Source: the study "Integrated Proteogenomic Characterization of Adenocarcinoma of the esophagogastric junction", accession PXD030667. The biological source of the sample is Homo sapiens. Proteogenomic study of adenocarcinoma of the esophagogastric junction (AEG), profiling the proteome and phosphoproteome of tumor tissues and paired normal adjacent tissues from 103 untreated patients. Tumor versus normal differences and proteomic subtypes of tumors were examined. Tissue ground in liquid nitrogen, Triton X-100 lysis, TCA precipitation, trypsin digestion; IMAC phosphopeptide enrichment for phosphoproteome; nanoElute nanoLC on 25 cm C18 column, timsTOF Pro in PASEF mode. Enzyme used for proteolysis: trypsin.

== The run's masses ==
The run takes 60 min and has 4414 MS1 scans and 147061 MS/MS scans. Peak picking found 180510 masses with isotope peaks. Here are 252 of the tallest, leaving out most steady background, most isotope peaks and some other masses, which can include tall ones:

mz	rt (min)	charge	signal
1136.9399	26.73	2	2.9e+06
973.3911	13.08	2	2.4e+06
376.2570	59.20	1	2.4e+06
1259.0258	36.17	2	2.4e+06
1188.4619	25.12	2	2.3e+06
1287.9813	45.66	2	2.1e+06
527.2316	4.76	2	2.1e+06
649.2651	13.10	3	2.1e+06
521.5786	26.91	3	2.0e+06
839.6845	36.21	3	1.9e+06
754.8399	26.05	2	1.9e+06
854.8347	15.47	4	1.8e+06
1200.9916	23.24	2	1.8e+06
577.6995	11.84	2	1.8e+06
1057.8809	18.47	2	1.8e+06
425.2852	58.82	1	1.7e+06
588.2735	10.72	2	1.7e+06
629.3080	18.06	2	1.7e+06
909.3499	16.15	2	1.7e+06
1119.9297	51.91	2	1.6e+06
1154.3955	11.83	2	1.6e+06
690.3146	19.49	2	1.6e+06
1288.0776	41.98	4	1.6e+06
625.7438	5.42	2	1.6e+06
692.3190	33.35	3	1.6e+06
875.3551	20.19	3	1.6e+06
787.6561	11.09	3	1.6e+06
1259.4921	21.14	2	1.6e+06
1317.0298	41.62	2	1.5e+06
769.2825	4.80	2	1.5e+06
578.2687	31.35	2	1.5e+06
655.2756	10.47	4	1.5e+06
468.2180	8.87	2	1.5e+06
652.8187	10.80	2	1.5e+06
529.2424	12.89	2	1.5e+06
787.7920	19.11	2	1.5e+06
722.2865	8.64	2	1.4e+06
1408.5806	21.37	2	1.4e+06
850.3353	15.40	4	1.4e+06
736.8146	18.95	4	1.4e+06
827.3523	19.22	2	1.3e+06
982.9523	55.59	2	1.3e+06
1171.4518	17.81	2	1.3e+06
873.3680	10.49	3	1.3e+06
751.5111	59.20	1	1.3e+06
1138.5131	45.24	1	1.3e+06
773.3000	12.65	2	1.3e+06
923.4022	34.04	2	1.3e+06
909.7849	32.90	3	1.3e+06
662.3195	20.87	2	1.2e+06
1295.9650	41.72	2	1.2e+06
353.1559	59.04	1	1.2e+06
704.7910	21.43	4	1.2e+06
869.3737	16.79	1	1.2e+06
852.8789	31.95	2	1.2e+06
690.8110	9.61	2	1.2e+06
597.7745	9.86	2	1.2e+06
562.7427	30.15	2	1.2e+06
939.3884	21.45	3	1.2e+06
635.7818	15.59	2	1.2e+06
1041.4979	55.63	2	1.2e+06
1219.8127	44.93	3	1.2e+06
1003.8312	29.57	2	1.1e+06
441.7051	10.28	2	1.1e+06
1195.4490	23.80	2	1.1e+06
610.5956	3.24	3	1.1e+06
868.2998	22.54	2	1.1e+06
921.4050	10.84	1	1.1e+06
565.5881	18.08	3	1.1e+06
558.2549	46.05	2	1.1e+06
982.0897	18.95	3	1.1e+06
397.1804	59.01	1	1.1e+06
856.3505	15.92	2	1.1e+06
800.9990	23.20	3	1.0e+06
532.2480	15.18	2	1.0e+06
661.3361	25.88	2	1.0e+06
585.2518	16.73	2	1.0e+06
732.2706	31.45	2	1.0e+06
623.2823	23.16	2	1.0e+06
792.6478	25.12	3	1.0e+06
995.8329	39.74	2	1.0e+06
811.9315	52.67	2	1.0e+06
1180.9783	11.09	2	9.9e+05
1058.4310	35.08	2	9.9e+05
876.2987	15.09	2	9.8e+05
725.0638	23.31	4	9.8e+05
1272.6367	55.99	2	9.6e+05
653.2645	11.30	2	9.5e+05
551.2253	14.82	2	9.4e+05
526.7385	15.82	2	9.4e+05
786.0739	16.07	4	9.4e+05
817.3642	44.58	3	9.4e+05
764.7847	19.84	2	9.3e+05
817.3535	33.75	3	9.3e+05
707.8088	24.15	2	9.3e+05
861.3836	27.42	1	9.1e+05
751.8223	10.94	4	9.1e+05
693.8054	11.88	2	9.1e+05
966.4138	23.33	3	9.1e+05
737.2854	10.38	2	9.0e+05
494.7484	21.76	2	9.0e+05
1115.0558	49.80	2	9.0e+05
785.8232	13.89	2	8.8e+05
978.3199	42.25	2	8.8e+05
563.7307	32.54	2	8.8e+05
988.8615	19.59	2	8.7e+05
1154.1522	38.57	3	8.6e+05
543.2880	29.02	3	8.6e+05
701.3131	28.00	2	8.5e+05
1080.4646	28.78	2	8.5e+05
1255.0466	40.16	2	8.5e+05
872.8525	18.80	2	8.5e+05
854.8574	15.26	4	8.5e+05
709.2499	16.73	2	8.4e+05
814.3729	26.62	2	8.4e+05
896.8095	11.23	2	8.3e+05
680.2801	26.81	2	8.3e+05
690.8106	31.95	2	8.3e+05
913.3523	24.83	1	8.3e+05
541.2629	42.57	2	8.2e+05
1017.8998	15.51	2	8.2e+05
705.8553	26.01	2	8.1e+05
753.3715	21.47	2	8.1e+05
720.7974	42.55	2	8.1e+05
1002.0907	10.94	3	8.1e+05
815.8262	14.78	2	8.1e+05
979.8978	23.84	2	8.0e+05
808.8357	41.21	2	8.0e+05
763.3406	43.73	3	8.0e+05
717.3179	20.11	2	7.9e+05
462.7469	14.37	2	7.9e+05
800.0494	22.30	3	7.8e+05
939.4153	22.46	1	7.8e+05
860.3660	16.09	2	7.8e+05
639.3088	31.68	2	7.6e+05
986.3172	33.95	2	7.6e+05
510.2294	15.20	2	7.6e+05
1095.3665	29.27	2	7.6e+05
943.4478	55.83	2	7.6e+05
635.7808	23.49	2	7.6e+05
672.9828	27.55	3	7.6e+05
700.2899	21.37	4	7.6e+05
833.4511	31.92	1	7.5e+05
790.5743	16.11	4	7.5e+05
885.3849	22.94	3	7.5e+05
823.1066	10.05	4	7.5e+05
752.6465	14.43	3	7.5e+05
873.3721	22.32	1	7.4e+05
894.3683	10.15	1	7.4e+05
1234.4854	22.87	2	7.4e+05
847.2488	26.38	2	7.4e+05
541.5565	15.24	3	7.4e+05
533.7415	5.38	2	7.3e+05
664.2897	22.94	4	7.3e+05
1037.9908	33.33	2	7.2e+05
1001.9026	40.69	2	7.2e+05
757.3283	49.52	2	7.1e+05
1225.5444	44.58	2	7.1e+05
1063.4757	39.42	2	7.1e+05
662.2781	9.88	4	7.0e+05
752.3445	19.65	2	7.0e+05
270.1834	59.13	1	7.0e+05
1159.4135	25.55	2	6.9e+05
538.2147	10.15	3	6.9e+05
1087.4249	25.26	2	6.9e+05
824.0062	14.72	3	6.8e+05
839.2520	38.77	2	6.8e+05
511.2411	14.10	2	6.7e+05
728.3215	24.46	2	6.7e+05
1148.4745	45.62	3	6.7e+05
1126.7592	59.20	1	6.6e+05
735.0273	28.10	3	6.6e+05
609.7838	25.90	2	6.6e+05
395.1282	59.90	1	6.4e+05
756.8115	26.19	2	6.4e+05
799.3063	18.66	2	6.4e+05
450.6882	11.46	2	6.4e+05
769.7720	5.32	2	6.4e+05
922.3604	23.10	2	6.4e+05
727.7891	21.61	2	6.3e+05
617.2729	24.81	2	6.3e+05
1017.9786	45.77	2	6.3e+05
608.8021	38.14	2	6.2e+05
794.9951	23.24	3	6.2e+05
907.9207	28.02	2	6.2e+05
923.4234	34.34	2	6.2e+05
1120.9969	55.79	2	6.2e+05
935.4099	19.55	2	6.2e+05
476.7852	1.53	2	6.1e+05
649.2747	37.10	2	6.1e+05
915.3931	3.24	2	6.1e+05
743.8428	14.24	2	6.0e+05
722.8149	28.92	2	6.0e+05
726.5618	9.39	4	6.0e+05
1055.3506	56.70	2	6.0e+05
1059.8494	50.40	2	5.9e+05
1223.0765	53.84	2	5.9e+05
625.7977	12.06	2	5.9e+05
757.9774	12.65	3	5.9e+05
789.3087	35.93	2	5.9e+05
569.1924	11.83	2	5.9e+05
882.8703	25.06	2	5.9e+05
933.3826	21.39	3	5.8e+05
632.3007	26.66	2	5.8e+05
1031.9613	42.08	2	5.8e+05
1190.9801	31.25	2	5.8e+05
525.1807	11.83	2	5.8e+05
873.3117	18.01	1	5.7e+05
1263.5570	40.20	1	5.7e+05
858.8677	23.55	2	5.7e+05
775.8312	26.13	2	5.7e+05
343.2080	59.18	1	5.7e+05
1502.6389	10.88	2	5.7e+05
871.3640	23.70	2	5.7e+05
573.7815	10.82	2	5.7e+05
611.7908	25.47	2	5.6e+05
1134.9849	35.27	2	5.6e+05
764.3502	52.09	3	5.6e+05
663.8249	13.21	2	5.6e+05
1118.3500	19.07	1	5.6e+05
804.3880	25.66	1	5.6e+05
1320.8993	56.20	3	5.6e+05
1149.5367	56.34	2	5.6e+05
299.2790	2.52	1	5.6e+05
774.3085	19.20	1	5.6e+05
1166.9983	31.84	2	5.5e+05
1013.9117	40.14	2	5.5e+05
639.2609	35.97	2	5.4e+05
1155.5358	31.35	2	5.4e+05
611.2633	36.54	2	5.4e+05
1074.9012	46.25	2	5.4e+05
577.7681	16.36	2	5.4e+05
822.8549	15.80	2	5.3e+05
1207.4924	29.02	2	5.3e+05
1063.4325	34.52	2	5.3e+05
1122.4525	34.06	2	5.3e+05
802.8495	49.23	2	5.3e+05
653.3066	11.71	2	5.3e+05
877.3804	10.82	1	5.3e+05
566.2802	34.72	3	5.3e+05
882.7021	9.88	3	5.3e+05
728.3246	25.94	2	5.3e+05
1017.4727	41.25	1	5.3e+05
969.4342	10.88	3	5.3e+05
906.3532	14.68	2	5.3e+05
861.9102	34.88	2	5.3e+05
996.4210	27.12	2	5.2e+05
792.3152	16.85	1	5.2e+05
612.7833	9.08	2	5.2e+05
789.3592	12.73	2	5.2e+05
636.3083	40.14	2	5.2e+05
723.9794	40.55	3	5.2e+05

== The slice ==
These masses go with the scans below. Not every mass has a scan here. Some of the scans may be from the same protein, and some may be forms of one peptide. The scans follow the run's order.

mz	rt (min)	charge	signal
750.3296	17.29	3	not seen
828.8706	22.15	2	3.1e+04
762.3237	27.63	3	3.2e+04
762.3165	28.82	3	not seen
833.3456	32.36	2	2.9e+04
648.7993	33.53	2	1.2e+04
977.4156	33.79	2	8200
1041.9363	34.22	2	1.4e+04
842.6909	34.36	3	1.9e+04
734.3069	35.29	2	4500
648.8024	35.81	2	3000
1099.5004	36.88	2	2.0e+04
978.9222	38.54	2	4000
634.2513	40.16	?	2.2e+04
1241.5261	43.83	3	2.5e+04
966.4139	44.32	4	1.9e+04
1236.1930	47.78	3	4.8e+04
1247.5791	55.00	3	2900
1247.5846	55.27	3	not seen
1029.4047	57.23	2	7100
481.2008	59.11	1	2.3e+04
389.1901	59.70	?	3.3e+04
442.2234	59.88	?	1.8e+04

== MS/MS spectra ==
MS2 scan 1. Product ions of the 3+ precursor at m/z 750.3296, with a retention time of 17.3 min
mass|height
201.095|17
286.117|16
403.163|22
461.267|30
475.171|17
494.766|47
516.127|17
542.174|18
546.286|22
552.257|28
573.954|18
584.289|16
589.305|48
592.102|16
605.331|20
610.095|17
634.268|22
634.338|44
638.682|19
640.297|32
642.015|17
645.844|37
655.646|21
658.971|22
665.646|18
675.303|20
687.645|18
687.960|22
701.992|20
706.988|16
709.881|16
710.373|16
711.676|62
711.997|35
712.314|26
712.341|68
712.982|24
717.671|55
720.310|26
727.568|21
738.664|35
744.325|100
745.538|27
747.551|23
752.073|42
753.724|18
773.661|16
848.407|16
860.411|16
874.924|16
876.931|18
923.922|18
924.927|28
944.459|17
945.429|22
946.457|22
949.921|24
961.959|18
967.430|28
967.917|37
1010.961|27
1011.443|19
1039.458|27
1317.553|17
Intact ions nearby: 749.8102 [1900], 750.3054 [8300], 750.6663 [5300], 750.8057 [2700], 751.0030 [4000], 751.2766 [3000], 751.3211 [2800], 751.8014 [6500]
Call: GGGGSSSSSSELST(ph)PEKPPHQR (confidence 0.25); else GGGGSSSSSSELS(ph)TPEKPPHQR (confidence 0.25); else GGGGSSSS(ph)SSELSTPEKPPHQR (confidence 0.10); else GGGGSSSSSS(ph)ELSTPEKPPHQR (confidence 0.10)
Source protein: Hamartin (TSC1, Q92574), if the peptide is right
What each peak is, assuming the first:
634.338 y5
494.766 y8^2 +PEK
923.922 y16^2
967.430 y17^2 +S
1010.961 y18^2 +S
1039.458 y19^2 +G
712.314 y20^3 +G
874.924 y16-98^2
961.959 y18-98^2
924.927 b20-98^2
717.671 parent-98^3
744.325 parent-18^3

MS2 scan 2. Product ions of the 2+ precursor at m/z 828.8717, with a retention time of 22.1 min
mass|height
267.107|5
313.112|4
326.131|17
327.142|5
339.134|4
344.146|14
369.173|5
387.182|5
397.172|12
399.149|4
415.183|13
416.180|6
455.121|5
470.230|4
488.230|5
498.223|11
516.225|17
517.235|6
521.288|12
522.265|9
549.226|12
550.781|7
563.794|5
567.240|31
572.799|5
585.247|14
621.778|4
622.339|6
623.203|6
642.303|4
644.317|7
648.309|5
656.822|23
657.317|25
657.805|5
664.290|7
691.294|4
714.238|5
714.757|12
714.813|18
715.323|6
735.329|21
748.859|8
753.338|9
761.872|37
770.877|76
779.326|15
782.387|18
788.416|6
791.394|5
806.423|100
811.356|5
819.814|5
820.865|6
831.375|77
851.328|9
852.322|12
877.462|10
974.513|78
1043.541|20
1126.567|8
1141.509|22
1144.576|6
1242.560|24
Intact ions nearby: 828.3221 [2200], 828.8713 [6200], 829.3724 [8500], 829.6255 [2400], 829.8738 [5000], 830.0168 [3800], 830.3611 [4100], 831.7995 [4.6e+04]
Call: EVDATS(ph)PAPSTSSTVK (confidence 0.99)
Source protein: Gamma-interferon-inducible protein 16 (IFI16, Q16666)
What each peak is:
521.288 y5
622.339 y6 +T
806.423 y8 +PS
877.462 y9 +A
974.513 y10 +P
1141.509 y11 +S(ph)
1242.560 y12 +T
621.778 y12^2
714.813 y14^2 +DA
344.146 b3 +EVD
415.183 b4 +A
516.225 b5 +T
851.328 b8 +S(ph)PA
788.416 y8-18
1043.541 y11-98
522.265 y11-98^2
1144.576 y12-98
572.799 y12-98^2
326.131 b3-18
397.172 b4-18
498.223 b5-18
585.247 b6-98
753.338 b8-98
488.230 a5

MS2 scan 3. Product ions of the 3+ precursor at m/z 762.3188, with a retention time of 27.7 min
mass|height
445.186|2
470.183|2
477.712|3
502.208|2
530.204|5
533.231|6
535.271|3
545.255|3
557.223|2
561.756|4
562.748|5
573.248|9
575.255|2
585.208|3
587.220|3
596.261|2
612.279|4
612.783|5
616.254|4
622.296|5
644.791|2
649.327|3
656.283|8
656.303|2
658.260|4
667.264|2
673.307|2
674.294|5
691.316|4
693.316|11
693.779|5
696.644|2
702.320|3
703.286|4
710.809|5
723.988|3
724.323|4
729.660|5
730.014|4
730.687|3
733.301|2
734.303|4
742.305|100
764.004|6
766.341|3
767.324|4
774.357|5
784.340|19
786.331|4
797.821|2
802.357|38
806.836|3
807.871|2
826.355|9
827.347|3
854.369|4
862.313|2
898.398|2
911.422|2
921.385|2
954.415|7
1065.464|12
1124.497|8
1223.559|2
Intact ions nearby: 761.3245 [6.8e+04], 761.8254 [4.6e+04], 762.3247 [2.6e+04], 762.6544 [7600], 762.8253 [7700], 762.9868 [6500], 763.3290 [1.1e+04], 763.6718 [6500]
Call: VSEEQTQPPS(ph)PAGAGM(ox)STAMGR (confidence 0.99)
Source protein: Gamma-interferon-inducible protein 16 (IFI16, Q16666)
What each peak is:
535.271 y5
622.296 y6 +S
826.355 y8 +GM(ox)
954.415 y10 +GA
477.712 y10^2
561.756 y12^2 +PA
693.779 y14^2 +PS(ph)
742.305 y15^2 +P
445.186 b4
573.248 b5 +Q
674.294 b6 +T
802.357 b7 +Q
596.261 y13-98^2
644.791 y14-98^2
693.316 y15-98^2
733.301 y15-18^2
797.821 y16-17^2
807.871 y17-98^2
656.283 b6-18
784.340 b7-18
1065.464 b10-98
545.255 a5
774.357 a7
729.660 parent-98^3
530.204 int PPS(ph)PA
587.220 int PPS(ph)PAG

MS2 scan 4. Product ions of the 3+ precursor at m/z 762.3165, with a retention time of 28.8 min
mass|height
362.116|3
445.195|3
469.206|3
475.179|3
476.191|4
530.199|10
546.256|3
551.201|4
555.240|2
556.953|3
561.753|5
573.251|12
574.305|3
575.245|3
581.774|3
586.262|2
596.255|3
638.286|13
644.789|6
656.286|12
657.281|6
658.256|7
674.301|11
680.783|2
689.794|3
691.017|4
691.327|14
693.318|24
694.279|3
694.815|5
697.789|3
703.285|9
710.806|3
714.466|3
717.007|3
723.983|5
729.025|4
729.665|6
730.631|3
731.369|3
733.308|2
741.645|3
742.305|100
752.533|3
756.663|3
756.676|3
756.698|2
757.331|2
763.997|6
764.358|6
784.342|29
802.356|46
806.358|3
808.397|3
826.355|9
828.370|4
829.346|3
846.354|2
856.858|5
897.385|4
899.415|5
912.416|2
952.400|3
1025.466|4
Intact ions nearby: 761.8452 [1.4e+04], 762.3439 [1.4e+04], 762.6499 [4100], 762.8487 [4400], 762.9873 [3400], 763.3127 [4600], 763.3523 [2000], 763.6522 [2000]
Same precursor as scan 3. A modification may sit on another residue here, which would move the fragments between the two sites. Recurring here: that scan's b4, b5, b6, b7, y8, y12^2 and y15^2.
Call: VSEEQTQPPS(ph)PAGAGMSTAM(ox)GR (confidence 0.95); else VSEEQTQPPS(ph)PAGAGM(ox)STAMGR (confidence 0.05)
Source protein: Gamma-interferon-inducible protein 16 (IFI16, Q16666)
What each peak is, assuming the first:
638.286 y6
826.355 y8 +GM
897.385 y9 +A
1025.466 y11 +AG
561.753 y12^2 +P
742.305 y15^2 +PPS(ph)
856.858 y17^2 +TQ
445.195 b4
573.251 b5 +Q
674.301 b6 +T
802.356 b7 +Q
899.415 b8 +P
469.206 y10-17^2
596.255 y13-98^2
644.789 y14-98^2
693.318 y15-98^2
733.308 y15-18^2
555.240 b5-18
656.286 b6-18
657.281 b6-17
784.342 b7-18
729.665 parent-98^3
756.663 parent-17^3
530.199 int PPS(ph)PA

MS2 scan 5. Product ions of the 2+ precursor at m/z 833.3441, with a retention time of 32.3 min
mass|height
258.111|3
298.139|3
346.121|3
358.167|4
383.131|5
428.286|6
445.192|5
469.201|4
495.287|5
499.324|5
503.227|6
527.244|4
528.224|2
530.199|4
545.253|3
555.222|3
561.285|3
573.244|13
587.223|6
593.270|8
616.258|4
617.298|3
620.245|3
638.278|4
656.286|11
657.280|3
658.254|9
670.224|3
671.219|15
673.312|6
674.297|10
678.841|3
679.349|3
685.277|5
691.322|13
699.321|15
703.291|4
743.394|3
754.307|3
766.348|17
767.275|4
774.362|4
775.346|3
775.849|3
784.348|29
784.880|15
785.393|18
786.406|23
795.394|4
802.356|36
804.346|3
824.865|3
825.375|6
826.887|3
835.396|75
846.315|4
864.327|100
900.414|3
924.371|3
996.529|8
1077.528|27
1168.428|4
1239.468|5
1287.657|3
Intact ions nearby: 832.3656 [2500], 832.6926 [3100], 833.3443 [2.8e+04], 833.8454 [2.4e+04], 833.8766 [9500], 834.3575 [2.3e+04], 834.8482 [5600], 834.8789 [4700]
Relative to scan 4, this peptide measures about 619.25 Da lighter. Shared peaks include scan 4's b4, b6 and b7.
Call: VSEEQTQPPS(ph)PAGAGM (confidence 0.90)
Source protein: Gamma-interferon-inducible protein 16 (IFI16, Q16666)
What each peak is:
503.227 y6
670.224 y7 +S(ph)
767.275 y8 +P
864.327 y9 +P
445.192 b4
674.297 b6 +QT
802.356 b7 +Q
766.348 y9-98
846.315 y9-18
298.139 b3-18
656.286 b6-18
774.362 a7
784.348 parent-98^2
346.121 int SEE
530.199 int PPS(ph)PA
587.223 int PPS(ph)PAG

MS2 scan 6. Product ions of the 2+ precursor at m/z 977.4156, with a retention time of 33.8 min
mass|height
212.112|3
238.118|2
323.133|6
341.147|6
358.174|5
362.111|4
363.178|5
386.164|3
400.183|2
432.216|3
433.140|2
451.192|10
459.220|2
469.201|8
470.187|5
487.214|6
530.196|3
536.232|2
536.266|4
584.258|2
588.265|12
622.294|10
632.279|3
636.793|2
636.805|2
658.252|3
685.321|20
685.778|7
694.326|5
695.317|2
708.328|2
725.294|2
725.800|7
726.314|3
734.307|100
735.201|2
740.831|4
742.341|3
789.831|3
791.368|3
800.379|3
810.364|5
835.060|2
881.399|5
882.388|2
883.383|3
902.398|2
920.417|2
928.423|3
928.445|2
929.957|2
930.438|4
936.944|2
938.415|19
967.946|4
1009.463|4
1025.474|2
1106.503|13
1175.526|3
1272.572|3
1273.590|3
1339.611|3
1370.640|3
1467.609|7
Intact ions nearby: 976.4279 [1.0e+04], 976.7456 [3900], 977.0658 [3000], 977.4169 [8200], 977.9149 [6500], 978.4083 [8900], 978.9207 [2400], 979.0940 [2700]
Call: EQTQPPS(ph)PAGAGMSTAMGR (confidence 0.99)
Source protein: Gamma-interferon-inducible protein 16 (IFI16, Q16666)
What each peak is:
363.178 y3 +MGR
622.294 y6 +STA
810.364 y8 +GM
881.399 y9 +A
938.415 y10 +G
1009.463 y11 +A
1106.503 y12 +P
685.778 y14^2 +PS(ph)
1467.609 y15 +P
734.307 y15^2
487.214 b4
584.258 b5 +P
920.417 y10-18
1175.526 y13-98
588.265 y13-98^2
1272.572 y14-98
636.793 y14-98^2
685.321 y15-98^2
725.294 y15-18^2
725.800 y15-17^2
789.831 y16-17^2
341.147 b3-18
469.201 b4-18
470.187 b4-17
459.220 a4
928.423 parent-98^2
358.174 int QTQ
362.111 int PPS(ph)
530.196 int PPS(ph)PA

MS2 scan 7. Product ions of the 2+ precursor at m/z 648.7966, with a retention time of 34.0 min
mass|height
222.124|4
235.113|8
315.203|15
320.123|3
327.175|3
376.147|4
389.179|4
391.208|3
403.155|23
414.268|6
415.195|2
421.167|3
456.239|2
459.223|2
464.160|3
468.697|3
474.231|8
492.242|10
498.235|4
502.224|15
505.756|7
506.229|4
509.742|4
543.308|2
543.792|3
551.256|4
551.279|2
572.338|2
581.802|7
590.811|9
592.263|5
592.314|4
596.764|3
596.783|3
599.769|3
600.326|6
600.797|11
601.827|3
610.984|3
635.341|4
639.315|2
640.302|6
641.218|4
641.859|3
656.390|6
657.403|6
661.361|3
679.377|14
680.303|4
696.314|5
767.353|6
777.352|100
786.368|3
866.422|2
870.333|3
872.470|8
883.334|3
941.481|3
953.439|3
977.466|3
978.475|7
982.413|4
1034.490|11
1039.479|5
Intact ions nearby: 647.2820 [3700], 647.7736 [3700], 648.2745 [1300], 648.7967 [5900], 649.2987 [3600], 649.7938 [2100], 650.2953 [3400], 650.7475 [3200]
Call: LGSS(ph)SEIEVPAK (confidence 0.75); else LGS(ph)SSEIEVPAK (confidence 0.20)
Source protein: MICOS complex subunit MIC27 (APOOL, Q6UXV4)
What each peak is, assuming the first:
315.203 y3 +PAK
414.268 y4 +V
543.308 y5 +E
656.390 y6 +I
872.470 y8 +SE
1039.479 y9 +S(ph)
592.263 y11^2 +GS
641.218 b6
883.334 b8 +IE
982.413 b9 +V
941.481 y9-98
640.302 parent-17^2

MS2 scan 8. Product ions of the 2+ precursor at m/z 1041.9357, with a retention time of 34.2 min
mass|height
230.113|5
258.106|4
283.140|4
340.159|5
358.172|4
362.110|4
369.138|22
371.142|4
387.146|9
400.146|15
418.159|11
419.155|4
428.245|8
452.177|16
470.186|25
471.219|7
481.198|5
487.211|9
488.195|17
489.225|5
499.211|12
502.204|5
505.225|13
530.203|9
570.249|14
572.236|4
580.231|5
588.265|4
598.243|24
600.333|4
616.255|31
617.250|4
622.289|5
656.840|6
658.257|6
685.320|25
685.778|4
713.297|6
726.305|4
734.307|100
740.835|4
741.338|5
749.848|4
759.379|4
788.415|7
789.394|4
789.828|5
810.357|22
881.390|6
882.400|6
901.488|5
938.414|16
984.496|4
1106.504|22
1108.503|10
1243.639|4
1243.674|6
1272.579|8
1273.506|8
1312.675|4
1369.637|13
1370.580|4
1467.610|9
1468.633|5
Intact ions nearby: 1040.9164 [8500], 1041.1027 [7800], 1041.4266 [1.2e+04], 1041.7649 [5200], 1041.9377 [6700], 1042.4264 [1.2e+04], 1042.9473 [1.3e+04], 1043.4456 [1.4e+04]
Relative to scan 6, the neutral mass is about 129.04 Da heavier. The peaks in common include that scan's y6, y9, y10, y12, y14^2, y15 and y15^2. Shifted by that mass: that scan's b4 to 616.255 (b5 here), b5 to 713.297 (b6 here).
Call: EEQTQPPS(ph)PAGAGMSTAMGR (confidence 0.99)
Source protein: Gamma-interferon-inducible protein 16 (IFI16, Q16666)
What each peak is:
622.289 y6
881.390 y9 +AGM
938.414 y10 +G
505.225 y11^2 +A
1106.504 y12 +P
1370.580 y14 +PS(ph)
685.778 y14^2
1467.610 y15 +P
734.307 y15^2
387.146 b3 +EEQ
488.195 b4 +T
616.255 b5 +Q
713.297 b6 +P
810.357 b7 +P
1273.506 b12
588.265 y13-98^2
1272.579 y14-98
1369.637 y15-98
685.320 y15-98^2
789.828 y16-17^2
369.138 b3-18
470.186 b4-18
598.243 b5-18
230.113 int QT
258.106 int EQ
340.159 int QTQ-18
358.172 int QTQ
362.110 int PPS(ph)
487.211 int EQTQ
882.400 y9 iso1

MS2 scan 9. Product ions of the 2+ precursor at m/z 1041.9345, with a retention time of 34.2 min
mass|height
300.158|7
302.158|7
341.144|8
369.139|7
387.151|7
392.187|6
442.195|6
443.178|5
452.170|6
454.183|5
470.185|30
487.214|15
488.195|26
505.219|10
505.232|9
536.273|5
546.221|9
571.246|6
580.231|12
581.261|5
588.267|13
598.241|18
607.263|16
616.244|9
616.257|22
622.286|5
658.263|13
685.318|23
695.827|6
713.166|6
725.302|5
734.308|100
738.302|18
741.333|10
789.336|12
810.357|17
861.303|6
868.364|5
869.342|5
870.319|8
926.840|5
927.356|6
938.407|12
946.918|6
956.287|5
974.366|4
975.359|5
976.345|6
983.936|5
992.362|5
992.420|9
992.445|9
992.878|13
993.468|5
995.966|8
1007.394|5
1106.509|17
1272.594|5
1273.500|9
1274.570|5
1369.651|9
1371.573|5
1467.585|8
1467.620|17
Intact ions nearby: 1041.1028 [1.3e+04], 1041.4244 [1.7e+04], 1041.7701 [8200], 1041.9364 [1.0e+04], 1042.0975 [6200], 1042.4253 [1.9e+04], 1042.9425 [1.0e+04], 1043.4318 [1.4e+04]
Same precursor as scan 8 and at about the same time. The peaks in common include scan 8's b7, b12, y6, y10, y11^2, y12, y15 and y15^2.
Call: EEQTQPPS(ph)PAGAGMSTAMGR (confidence 0.99)
Source protein: Gamma-interferon-inducible protein 16 (IFI16, Q16666)
What each peak is:
622.286 y6
938.407 y10
505.232 y11^2 +A
1106.509 y12 +P
1467.620 y15 +PPS(ph)
734.308 y15^2
387.151 b3 +EEQ
488.195 b4 +T
616.257 b5 +Q
810.357 b7 +PP
1273.500 b12
992.420 y11-17
588.267 y13-98^2
1272.594 y14-98
1369.651 y15-98
685.318 y15-98^2
725.302 y15-18^2
789.336 y16-18^2
369.139 b3-18
470.185 b4-18
598.241 b5-18
487.214 int EQTQ

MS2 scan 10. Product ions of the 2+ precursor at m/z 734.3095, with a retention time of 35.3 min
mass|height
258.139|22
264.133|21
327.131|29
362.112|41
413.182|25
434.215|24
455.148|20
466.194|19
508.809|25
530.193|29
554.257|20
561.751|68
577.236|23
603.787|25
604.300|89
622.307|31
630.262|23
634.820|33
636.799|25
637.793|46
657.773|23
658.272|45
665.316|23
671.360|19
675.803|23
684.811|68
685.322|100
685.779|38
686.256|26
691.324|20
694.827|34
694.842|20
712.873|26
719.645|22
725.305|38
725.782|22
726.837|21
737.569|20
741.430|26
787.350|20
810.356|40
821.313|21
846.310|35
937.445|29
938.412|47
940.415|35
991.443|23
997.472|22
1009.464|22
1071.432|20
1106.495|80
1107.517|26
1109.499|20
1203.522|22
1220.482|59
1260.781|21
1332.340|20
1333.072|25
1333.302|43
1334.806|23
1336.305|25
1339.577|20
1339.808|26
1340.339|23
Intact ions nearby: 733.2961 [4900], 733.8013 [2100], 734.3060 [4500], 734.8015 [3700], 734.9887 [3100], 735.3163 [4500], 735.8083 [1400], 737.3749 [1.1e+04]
Relative to scan 6, this peptide measures about 486.21 Da lighter. Shared peaks include scan 6's y6, y8, y10, y11, y12 and y14^2.
Call: PPS(ph)PAGAGMSTAMGR (confidence 0.99)
Source protein: Gamma-interferon-inducible protein 16 (IFI16, Q16666)
What each peak is:
434.215 y4
622.307 y6 +ST
810.356 y8 +GM
938.412 y10 +GA
1009.464 y11 +A
1106.495 y12 +P
685.779 y14^2 +PS(ph)
362.112 b3 +PPS(ph)
530.193 b5 +PA
658.272 b7 +GA
846.310 b9 +GM
991.443 y11-18
636.799 y14-98^2
264.133 b3-98
630.262 a7
685.322 parent-98^2
725.305 parent-18^2
725.782 parent-17^2

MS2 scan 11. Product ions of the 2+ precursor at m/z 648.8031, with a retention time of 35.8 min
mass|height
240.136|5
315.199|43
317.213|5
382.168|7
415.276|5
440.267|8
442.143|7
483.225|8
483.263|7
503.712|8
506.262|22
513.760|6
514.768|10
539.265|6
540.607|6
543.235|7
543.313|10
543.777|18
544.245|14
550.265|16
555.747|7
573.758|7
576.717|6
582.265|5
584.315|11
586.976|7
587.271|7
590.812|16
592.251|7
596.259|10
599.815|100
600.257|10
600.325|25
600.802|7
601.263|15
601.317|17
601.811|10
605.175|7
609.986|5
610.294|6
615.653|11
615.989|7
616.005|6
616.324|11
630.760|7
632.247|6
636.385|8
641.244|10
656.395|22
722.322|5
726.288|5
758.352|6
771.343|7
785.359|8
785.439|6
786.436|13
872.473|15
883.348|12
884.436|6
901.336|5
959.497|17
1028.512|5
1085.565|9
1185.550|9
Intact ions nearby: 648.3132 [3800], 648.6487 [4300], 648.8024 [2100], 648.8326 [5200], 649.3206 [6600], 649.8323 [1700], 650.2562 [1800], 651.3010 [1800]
Call: LGS(ph)SSEIEVPAK (confidence 0.95)
Source protein: MICOS complex subunit MIC27 (APOOL, Q6UXV4)
What each peak is:
315.199 y3 +PAK
543.313 y5 +EV
656.395 y6 +I
785.439 y7 +E
872.473 y8 +S
959.497 y9 +S
883.348 b8
1028.512 y10-98
514.768 y10-98^2
1085.565 y11-98
240.136 b3-98
543.235 b6-98
785.359 b8-98
884.436 b9-98
599.815 parent-98^2

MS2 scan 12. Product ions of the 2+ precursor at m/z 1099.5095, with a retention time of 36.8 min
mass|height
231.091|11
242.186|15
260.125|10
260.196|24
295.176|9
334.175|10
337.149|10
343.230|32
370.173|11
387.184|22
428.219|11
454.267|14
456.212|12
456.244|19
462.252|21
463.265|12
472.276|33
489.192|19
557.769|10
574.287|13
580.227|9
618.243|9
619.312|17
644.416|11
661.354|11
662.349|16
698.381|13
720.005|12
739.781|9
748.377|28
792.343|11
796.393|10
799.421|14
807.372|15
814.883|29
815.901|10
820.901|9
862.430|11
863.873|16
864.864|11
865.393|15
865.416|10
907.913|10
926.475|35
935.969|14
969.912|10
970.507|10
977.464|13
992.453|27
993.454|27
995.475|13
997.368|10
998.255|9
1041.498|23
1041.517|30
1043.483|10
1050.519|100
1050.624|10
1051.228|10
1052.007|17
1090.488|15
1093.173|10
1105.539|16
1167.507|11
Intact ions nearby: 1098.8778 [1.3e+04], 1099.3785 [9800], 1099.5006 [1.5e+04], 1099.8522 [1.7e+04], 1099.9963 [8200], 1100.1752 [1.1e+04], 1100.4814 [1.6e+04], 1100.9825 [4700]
Call: LKTEPEEVS(ph)IEDSAQSDLK (confidence 0.99)
Source protein: Gamma-interferon-inducible protein 16 (IFI16, Q16666)
What each peak is:
260.196 y2 +LK
462.252 y4 +SD
661.354 y6 +AQ
748.377 y7 +S
992.453 y9 +ED
1105.539 y10 +I
863.873 y15^2
242.186 b2 +LK
343.230 b3 +T
472.276 b4 +E
698.381 b6 +PE
926.475 b8 +EV
969.912 b17^2
814.883 y15-98^2
454.267 b4-18
619.312 b11-98^2
977.464 b18-98^2
1050.519 parent-98^2
1090.488 parent-18^2
456.244 int KTEP
993.454 y9 iso1

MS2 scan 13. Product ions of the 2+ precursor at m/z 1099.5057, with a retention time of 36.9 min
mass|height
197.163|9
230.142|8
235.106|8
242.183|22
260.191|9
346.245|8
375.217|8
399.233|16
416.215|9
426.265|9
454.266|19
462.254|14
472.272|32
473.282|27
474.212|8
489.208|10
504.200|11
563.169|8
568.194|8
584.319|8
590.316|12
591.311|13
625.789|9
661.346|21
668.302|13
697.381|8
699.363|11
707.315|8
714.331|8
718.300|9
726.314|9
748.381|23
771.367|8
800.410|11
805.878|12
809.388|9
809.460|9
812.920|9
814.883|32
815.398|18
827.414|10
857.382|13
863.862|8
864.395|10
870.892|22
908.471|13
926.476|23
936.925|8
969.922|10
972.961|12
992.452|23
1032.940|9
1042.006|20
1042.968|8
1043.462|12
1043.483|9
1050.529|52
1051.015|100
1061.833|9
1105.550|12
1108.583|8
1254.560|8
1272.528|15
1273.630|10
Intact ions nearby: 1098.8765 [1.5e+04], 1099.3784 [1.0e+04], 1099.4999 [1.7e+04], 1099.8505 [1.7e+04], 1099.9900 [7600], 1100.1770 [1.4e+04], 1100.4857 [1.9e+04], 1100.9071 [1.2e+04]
Same precursor as scan 12 and at about the same time. Shared peaks include that scan's b17^2, y2, y4, y6, y7, y9, y10 and y15^2.
Call: LKTEPEEVS(ph)IEDSAQSDLK (confidence 0.99)
Source protein: Gamma-interferon-inducible protein 16 (IFI16, Q16666)
What each peak is:
260.191 y2 +LK
375.217 y3 +D
462.254 y4 +S
590.316 y5 +Q
661.346 y6 +A
748.381 y7 +S
992.452 y9 +ED
1105.550 y10 +I
1272.528 y11 +S(ph)
863.862 y15^2
1042.968 y18^2 +KTE
242.183 b2 +LK
472.272 b4 +TE
827.414 b7 +PEE
926.476 b8 +V
668.302 b11^2 +S(ph)IE
969.922 b17^2
1273.630 y12-98
814.883 y15-98^2
454.266 b4-18
809.388 b7-18
908.471 b8-18
1108.583 b10-98
1050.529 parent-98^2
1043.462 y18^2 iso1

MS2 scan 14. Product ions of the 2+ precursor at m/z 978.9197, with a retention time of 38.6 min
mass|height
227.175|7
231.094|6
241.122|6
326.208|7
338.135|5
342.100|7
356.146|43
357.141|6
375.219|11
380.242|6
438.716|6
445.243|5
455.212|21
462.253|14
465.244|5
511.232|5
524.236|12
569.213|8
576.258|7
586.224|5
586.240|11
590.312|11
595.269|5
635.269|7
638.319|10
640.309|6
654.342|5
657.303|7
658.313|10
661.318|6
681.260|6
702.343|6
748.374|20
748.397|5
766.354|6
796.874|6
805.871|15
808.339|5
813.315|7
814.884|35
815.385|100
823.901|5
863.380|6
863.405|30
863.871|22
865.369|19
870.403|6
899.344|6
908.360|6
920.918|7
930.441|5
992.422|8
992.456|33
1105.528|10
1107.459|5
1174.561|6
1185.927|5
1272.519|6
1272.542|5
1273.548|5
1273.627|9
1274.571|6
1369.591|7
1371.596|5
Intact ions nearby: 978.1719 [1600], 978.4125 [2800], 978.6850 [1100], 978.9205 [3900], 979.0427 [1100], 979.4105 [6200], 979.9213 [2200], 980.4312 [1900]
Against scan 13, the neutral mass is about 241.17 Da lighter. Recurring here: that scan's y3, y4, y5, y7, y9, y10, y11 and y15^2. Shifted by that mass: scan 13's b4 to 231.094 (b2 here), b7 to 586.240 (b5 here).
Call: TEPEEVS(ph)IEDSAQSDLK (confidence 0.99)
Source protein: Gamma-interferon-inducible protein 16 (IFI16, Q16666)
What each peak is:
375.219 y3 +DLK
462.253 y4 +S
590.312 y5 +Q
748.374 y7 +SA
863.405 y8 +D
992.456 y9 +E
1105.528 y10 +I
1272.542 y11 +S(ph)
1371.596 y12 +V
863.871 y15^2 +PEE
231.094 b2 +TE
586.240 b5 +PEE
1174.561 y11-98
1273.627 y12-98
766.354 y14-98^2
814.884 y15-98^2
455.212 int PEEV
1273.548 y11 iso1

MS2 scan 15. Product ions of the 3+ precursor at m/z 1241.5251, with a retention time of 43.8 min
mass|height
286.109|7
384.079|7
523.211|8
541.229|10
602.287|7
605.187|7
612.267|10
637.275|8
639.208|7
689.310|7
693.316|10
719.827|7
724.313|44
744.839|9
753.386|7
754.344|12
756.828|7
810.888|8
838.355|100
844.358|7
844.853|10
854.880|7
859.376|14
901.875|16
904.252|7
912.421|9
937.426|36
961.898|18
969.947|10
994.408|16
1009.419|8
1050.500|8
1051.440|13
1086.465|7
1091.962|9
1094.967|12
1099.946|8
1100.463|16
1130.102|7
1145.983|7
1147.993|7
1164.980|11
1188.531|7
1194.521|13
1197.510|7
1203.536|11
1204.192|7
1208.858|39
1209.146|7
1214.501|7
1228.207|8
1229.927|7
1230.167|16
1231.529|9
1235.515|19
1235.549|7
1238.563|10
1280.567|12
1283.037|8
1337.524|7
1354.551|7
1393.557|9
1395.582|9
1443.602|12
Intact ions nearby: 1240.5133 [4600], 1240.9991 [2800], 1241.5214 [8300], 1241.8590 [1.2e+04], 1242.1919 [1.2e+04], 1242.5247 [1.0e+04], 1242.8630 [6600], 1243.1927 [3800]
Call: TS(ph)DPSAAVNHVSSTTSLGENYEDDDLVNSDEVM(ox)K (confidence 0.35); else T(ph)SDPSAAVNHVSSTTSLGENYEDDDLVNSDEVM(ox)K (confidence 0.25); else TSDPS(ph)AAVNHVSSTTSLGENYEDDDLVNSDEVM(ox)K (confidence 0.15); else TSDPSAAVNHVS(ph)STTSLGENYEDDDLVNSDEVM(ox)K (confidence 0.10)
Source protein: Atlastin-2 (ATL2, Q8NHH9), if the peptide is right
What each peak is, assuming the first:
637.275 y5
724.313 y6 +S
838.355 y7 +N
937.426 y8 +V
1050.500 y9 +L
1280.567 y11 +DD
1395.582 y12 +D
844.358 y14^2 +YE
994.408 y17^2 +GEN
384.079 b3 +TS(ph)D
639.208 b6 +PSA
1099.946 b21^2
1393.557 b26^2
541.229 b6-98
612.267 b7-98
1235.549 b13-98
859.376 b17-18^2
912.421 b19-98^2
1009.419 b20-18^2
1208.858 parent-98^3
1235.515 parent-18^3
844.853 y14^2 iso1

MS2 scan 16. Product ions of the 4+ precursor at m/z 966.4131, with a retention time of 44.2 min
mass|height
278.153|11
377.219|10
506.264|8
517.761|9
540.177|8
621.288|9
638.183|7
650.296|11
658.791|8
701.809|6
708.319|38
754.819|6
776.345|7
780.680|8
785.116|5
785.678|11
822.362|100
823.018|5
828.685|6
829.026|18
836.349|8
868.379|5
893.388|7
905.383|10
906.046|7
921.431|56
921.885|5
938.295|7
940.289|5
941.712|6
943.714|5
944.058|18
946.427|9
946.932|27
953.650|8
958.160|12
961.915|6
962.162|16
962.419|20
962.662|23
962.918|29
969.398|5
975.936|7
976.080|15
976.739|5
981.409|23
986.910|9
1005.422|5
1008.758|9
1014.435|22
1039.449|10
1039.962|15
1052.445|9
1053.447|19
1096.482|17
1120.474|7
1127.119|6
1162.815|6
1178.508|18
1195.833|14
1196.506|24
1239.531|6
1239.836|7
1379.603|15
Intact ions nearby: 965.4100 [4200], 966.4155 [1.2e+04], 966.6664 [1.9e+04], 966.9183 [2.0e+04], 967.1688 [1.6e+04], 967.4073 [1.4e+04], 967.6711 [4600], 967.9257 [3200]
Call: RTS(ph)DPSAAVNHVSSTTSLGENYEDDDLVNSDEVMK (confidence 0.25); else RTSDPSAAVNHVS(ph)STTSLGENYEDDDLVNSDEVMK (confidence 0.15); else RTSDPSAAVNHVSSTTS(ph)LGENYEDDDLVNSDEVMK (confidence 0.10); else RTSDPS(ph)AAVNHVSSTTSLGENYEDDDLVNSDEVMK (confidence 0.10)
Source protein: Atlastin-2 (ATL2, Q8NHH9), if the peptide is right
What each peak is, assuming the first:
278.153 y2 +MK
377.219 y3 +V
506.264 y4 +E
621.288 y5 +D
708.319 y6 +S
822.362 y7 +N
921.431 y8 +V
517.761 y9^2 +L
1379.603 y12 +DDD
754.819 y13^2 +E
836.349 y14^2 +Y
893.388 y15^2 +N
540.177 b4
701.809 b13^2
946.427 b18^2
650.296 b19^3 +G
1039.449 b20^2 +E
1096.482 b21^2 +N
785.678 b22^3 +Y
828.685 b23^3 +E
905.383 b25^3 +DD
943.714 b26^3 +D
981.409 b27^3 +L
1014.435 b28^3 +V
1052.445 b29^3 +N
1162.815 b32^3 +SDE
1195.833 b33^3 +V
1239.531 b34^3 +M
1178.508 y21-18^2
961.915 parent-18^4
962.162 parent-17^4
962.419 parent-17^4 iso1
962.662 parent-17^4 iso2
962.918 parent-17^4 iso3

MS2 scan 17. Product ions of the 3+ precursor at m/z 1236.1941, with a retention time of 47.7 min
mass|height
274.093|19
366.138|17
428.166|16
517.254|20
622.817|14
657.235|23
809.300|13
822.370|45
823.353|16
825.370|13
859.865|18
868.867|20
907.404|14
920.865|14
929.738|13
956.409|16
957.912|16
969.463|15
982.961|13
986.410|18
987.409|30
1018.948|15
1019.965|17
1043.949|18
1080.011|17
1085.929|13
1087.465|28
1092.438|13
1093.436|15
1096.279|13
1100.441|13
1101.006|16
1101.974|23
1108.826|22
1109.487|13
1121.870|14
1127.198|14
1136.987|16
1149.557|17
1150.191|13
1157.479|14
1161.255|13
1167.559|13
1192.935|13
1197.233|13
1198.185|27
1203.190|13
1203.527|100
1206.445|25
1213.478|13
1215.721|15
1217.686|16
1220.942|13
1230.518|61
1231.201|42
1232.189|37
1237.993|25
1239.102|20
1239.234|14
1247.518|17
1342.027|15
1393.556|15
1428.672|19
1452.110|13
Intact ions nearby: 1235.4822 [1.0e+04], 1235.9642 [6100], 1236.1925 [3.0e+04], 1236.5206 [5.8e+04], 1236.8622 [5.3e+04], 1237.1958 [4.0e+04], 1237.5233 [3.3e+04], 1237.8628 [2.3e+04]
Call: T(ph)SDPSAAVNHVSSTTSLGENYEDDDLVNSDEVMK (confidence 0.35); else TSDPS(ph)AAVNHVSSTTSLGENYEDDDLVNSDEVMK (confidence 0.25); else TS(ph)DPSAAVNHVSSTTSLGENYEDDDLVNSDEVMK (confidence 0.15); else TSDPSAAVNHVS(ph)STTSLGENYEDDDLVNSDEVMK (confidence 0.05)
Source protein: Atlastin-2 (ATL2, Q8NHH9)
What each peak is, assuming the first:
822.370 y7
1149.557 y10 +DLV
957.912 y16^2
986.410 y17^2 +G
1136.987 y20^2 +TSL
809.300 b8
1393.556 b26^2
825.370 b9-98
859.865 b17-17^2
969.463 b20-98^2
1213.478 b23-17^2
1203.527 parent-98^3
1230.518 parent-17^3

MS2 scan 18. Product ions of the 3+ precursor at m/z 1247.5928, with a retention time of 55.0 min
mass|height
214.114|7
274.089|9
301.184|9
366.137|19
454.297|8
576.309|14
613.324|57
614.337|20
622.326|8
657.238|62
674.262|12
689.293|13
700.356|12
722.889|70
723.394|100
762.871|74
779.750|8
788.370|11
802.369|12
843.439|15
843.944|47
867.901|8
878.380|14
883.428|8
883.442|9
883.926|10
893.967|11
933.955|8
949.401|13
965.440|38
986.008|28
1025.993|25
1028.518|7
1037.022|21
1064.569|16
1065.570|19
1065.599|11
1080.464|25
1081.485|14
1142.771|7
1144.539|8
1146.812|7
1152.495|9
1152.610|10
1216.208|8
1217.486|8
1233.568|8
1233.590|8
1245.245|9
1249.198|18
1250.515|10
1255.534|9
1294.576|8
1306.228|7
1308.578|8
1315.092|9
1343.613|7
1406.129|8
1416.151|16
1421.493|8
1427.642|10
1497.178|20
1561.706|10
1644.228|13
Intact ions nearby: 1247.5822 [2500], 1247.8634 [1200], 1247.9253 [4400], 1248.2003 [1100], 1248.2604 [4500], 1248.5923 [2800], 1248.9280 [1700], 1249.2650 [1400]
Call: AMVADNSLYDPES(ph)PVTPSTPGSPPVSPGPLSPGGTPGK (confidence 0.60); else AMVADNSLYDPESPVT(ph)PSTPGSPPVSPGPLSPGGTPGK (confidence 0.10); else AMVADNSLYDPESPVTPSTPGSPPVS(ph)PGPLSPGGTPGK (confidence 0.05)
Source protein: RELT-like protein 1 (RELL1, Q8IUW5), if the peptide is right
What each peak is, assuming the first:
301.184 y3 +PGK
613.324 y7
700.356 y8 +S
1064.569 y12
576.309 y13^2 +S
722.889 y16^2 +PPV
843.439 y19^2 +PGS
893.967 y20^2 +T
986.008 y22^2 +PS
689.293 b7
802.369 b8 +L
965.440 b9 +Y
1080.464 b10 +D
1561.706 y32-17^2
723.394 y16^2 iso1
1065.570 y12 iso1

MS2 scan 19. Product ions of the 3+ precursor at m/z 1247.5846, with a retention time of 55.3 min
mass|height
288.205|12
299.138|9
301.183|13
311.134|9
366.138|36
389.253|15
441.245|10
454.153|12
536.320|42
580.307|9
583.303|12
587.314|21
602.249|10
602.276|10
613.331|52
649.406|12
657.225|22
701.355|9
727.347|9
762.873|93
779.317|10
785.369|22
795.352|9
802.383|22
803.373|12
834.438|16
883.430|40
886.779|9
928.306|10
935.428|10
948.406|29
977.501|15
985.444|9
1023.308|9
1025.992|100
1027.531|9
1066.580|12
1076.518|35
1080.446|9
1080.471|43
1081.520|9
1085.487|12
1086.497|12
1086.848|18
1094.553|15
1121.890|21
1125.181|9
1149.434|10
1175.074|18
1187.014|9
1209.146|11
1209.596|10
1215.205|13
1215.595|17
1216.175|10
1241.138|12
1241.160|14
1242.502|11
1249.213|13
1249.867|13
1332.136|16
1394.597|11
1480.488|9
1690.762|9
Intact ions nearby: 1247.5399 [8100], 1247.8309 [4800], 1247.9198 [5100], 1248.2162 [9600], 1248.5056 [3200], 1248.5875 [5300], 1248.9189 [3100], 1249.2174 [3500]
Call: AMVADNSLYDPESPVTPSTPGSPPVS(ph)PGPLSPGGTPGK (confidence 0.30); else AMVADNSLYDPESPVTPSTPGSPPVSPGPLS(ph)PGGTPGK (confidence 0.25)
Source protein: RELT-like protein 1 (RELL1, Q8IUW5), if the peptide is right
What each peak is, assuming the first:
301.183 y3 +PGK
613.331 y7
762.873 y16^2
883.430 y19^2 +PGS
1025.992 y22^2 +PST
1076.518 y23^2 +T
602.249 b6
802.383 b8 +SL
1080.471 b10 +YD
1690.762 b16
441.245 y5-18
834.438 y19-98^2
1027.531 y23-98^2
1209.596 y26-17^2
948.406 b9-17

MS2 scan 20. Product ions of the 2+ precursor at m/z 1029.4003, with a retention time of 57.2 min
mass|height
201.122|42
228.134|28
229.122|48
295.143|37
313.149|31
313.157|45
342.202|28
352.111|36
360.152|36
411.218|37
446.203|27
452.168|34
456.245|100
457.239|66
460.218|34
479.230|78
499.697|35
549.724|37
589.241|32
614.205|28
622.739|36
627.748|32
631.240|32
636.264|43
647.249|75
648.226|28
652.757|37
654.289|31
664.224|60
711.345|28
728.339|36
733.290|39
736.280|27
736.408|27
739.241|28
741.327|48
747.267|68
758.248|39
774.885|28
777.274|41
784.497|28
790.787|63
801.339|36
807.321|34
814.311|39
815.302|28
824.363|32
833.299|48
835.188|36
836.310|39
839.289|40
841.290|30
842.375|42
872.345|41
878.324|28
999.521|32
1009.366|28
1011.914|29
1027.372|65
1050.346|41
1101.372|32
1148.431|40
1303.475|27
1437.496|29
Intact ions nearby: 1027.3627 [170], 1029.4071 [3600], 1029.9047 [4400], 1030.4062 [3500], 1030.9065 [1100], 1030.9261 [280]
Call: DILNPDSSM(ox)ETS(ph)PDFFF (confidence 0.90)
Source protein: Gamma-interferon-inducible protein 16 (IFI16, Q16666)
What each peak is:
313.157 y2 +FF
460.218 y3 +F
839.289 y6 +S(ph)PD
1303.475 y10
229.122 b2 +DI
342.202 b3 +L
456.245 b4 +N
842.375 b8
295.143 y2-18
654.289 y5-18
741.327 y6-98
824.363 b8-18
201.122 a2
360.152 int PDF

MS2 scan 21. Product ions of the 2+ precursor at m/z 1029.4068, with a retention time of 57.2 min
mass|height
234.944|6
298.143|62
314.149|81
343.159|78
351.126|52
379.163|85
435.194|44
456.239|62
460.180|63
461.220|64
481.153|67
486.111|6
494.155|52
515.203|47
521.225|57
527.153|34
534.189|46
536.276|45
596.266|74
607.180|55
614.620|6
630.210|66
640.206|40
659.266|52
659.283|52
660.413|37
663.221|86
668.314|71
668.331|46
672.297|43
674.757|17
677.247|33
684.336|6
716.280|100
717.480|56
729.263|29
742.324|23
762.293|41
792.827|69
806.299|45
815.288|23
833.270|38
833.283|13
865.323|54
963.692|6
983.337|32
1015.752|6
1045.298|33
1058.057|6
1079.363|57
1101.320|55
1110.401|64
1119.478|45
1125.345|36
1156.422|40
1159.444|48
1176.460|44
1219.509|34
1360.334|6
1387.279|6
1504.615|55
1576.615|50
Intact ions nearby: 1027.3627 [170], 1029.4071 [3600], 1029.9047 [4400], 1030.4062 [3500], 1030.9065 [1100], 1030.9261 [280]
Call: DILNPDSSM(ox)ETS(ph)PDFFF (confidence 0.80)
Source protein: Gamma-interferon-inducible protein 16 (IFI16, Q16666), if the peptide is right
What each peak is:
672.297 y5
456.239 b4
668.331 b6 +PD
1219.509 b11
1504.615 y13-98
536.276 b5-17

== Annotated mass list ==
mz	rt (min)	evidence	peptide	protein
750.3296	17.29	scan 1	GGGGSSSSSSELST(ph)PEKPPHQR (only a guess)	TSC1, if the peptide is right
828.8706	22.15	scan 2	EVDATS(ph)PAPSTSSTVK	IFI16
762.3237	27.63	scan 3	VSEEQTQPPS(ph)PAGAGM(ox)STAMGR	IFI16
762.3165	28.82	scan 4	VSEEQTQPPS(ph)PAGAGMSTAM(ox)GR (site uncertain)	IFI16
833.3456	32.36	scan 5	VSEEQTQPPS(ph)PAGAGM	IFI16
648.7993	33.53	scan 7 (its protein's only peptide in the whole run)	LGSS(ph)SEIEVPAK (site uncertain)	APOOL (rests on one peptide)
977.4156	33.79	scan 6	EQTQPPS(ph)PAGAGMSTAMGR	IFI16
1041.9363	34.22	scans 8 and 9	EEQTQPPS(ph)PAGAGMSTAMGR	IFI16
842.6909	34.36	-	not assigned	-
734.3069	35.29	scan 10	PPS(ph)PAGAGMSTAMGR	IFI16
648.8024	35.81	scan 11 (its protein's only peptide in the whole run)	LGS(ph)SSEIEVPAK	APOOL (rests on one peptide)
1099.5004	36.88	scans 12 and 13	LKTEPEEVS(ph)IEDSAQSDLK	IFI16
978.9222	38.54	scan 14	TEPEEVS(ph)IEDSAQSDLK	IFI16
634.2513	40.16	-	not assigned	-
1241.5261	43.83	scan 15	TS(ph)DPSAAVNHVSSTTSLGENYEDDDLVNSDEVM(ox)K (only a guess)	ATL2, if the peptide is right
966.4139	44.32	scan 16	RTS(ph)DPSAAVNHVSSTTSLGENYEDDDLVNSDEVMK (only a guess)	ATL2, if the peptide is right
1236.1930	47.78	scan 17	T(ph)SDPSAAVNHVSSTTSLGENYEDDDLVNSDEVMK (site uncertain)	ATL2
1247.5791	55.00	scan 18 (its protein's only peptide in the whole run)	AMVADNSLYDPES(ph)PVTPSTPGSPPVSPGPLSPGGTPGK (uncertain)	RELL1, if the peptide is right (rests on one peptide)
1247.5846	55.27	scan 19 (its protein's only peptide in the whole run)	AMVADNSLYDPESPVTPSTPGSPPVS(ph)PGPLSPGGTPGK (only a guess)	RELL1, if the peptide is right (rests on one peptide)
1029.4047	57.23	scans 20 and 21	DILNPDSSM(ox)ETS(ph)PDFFF	IFI16
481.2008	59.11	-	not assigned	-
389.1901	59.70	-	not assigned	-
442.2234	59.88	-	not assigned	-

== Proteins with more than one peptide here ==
- Scans 2, 3, 4, 5, 6, 8, 9, 10, 12, 13, 14 and 20: 9 peptides of Gamma-interferon-inducible protein 16 (IFI16, Q16666). These scans cover residues 101-116, 144-165, 560-578 and 769-785 of its 785 residues. Scan 21 may belong here too.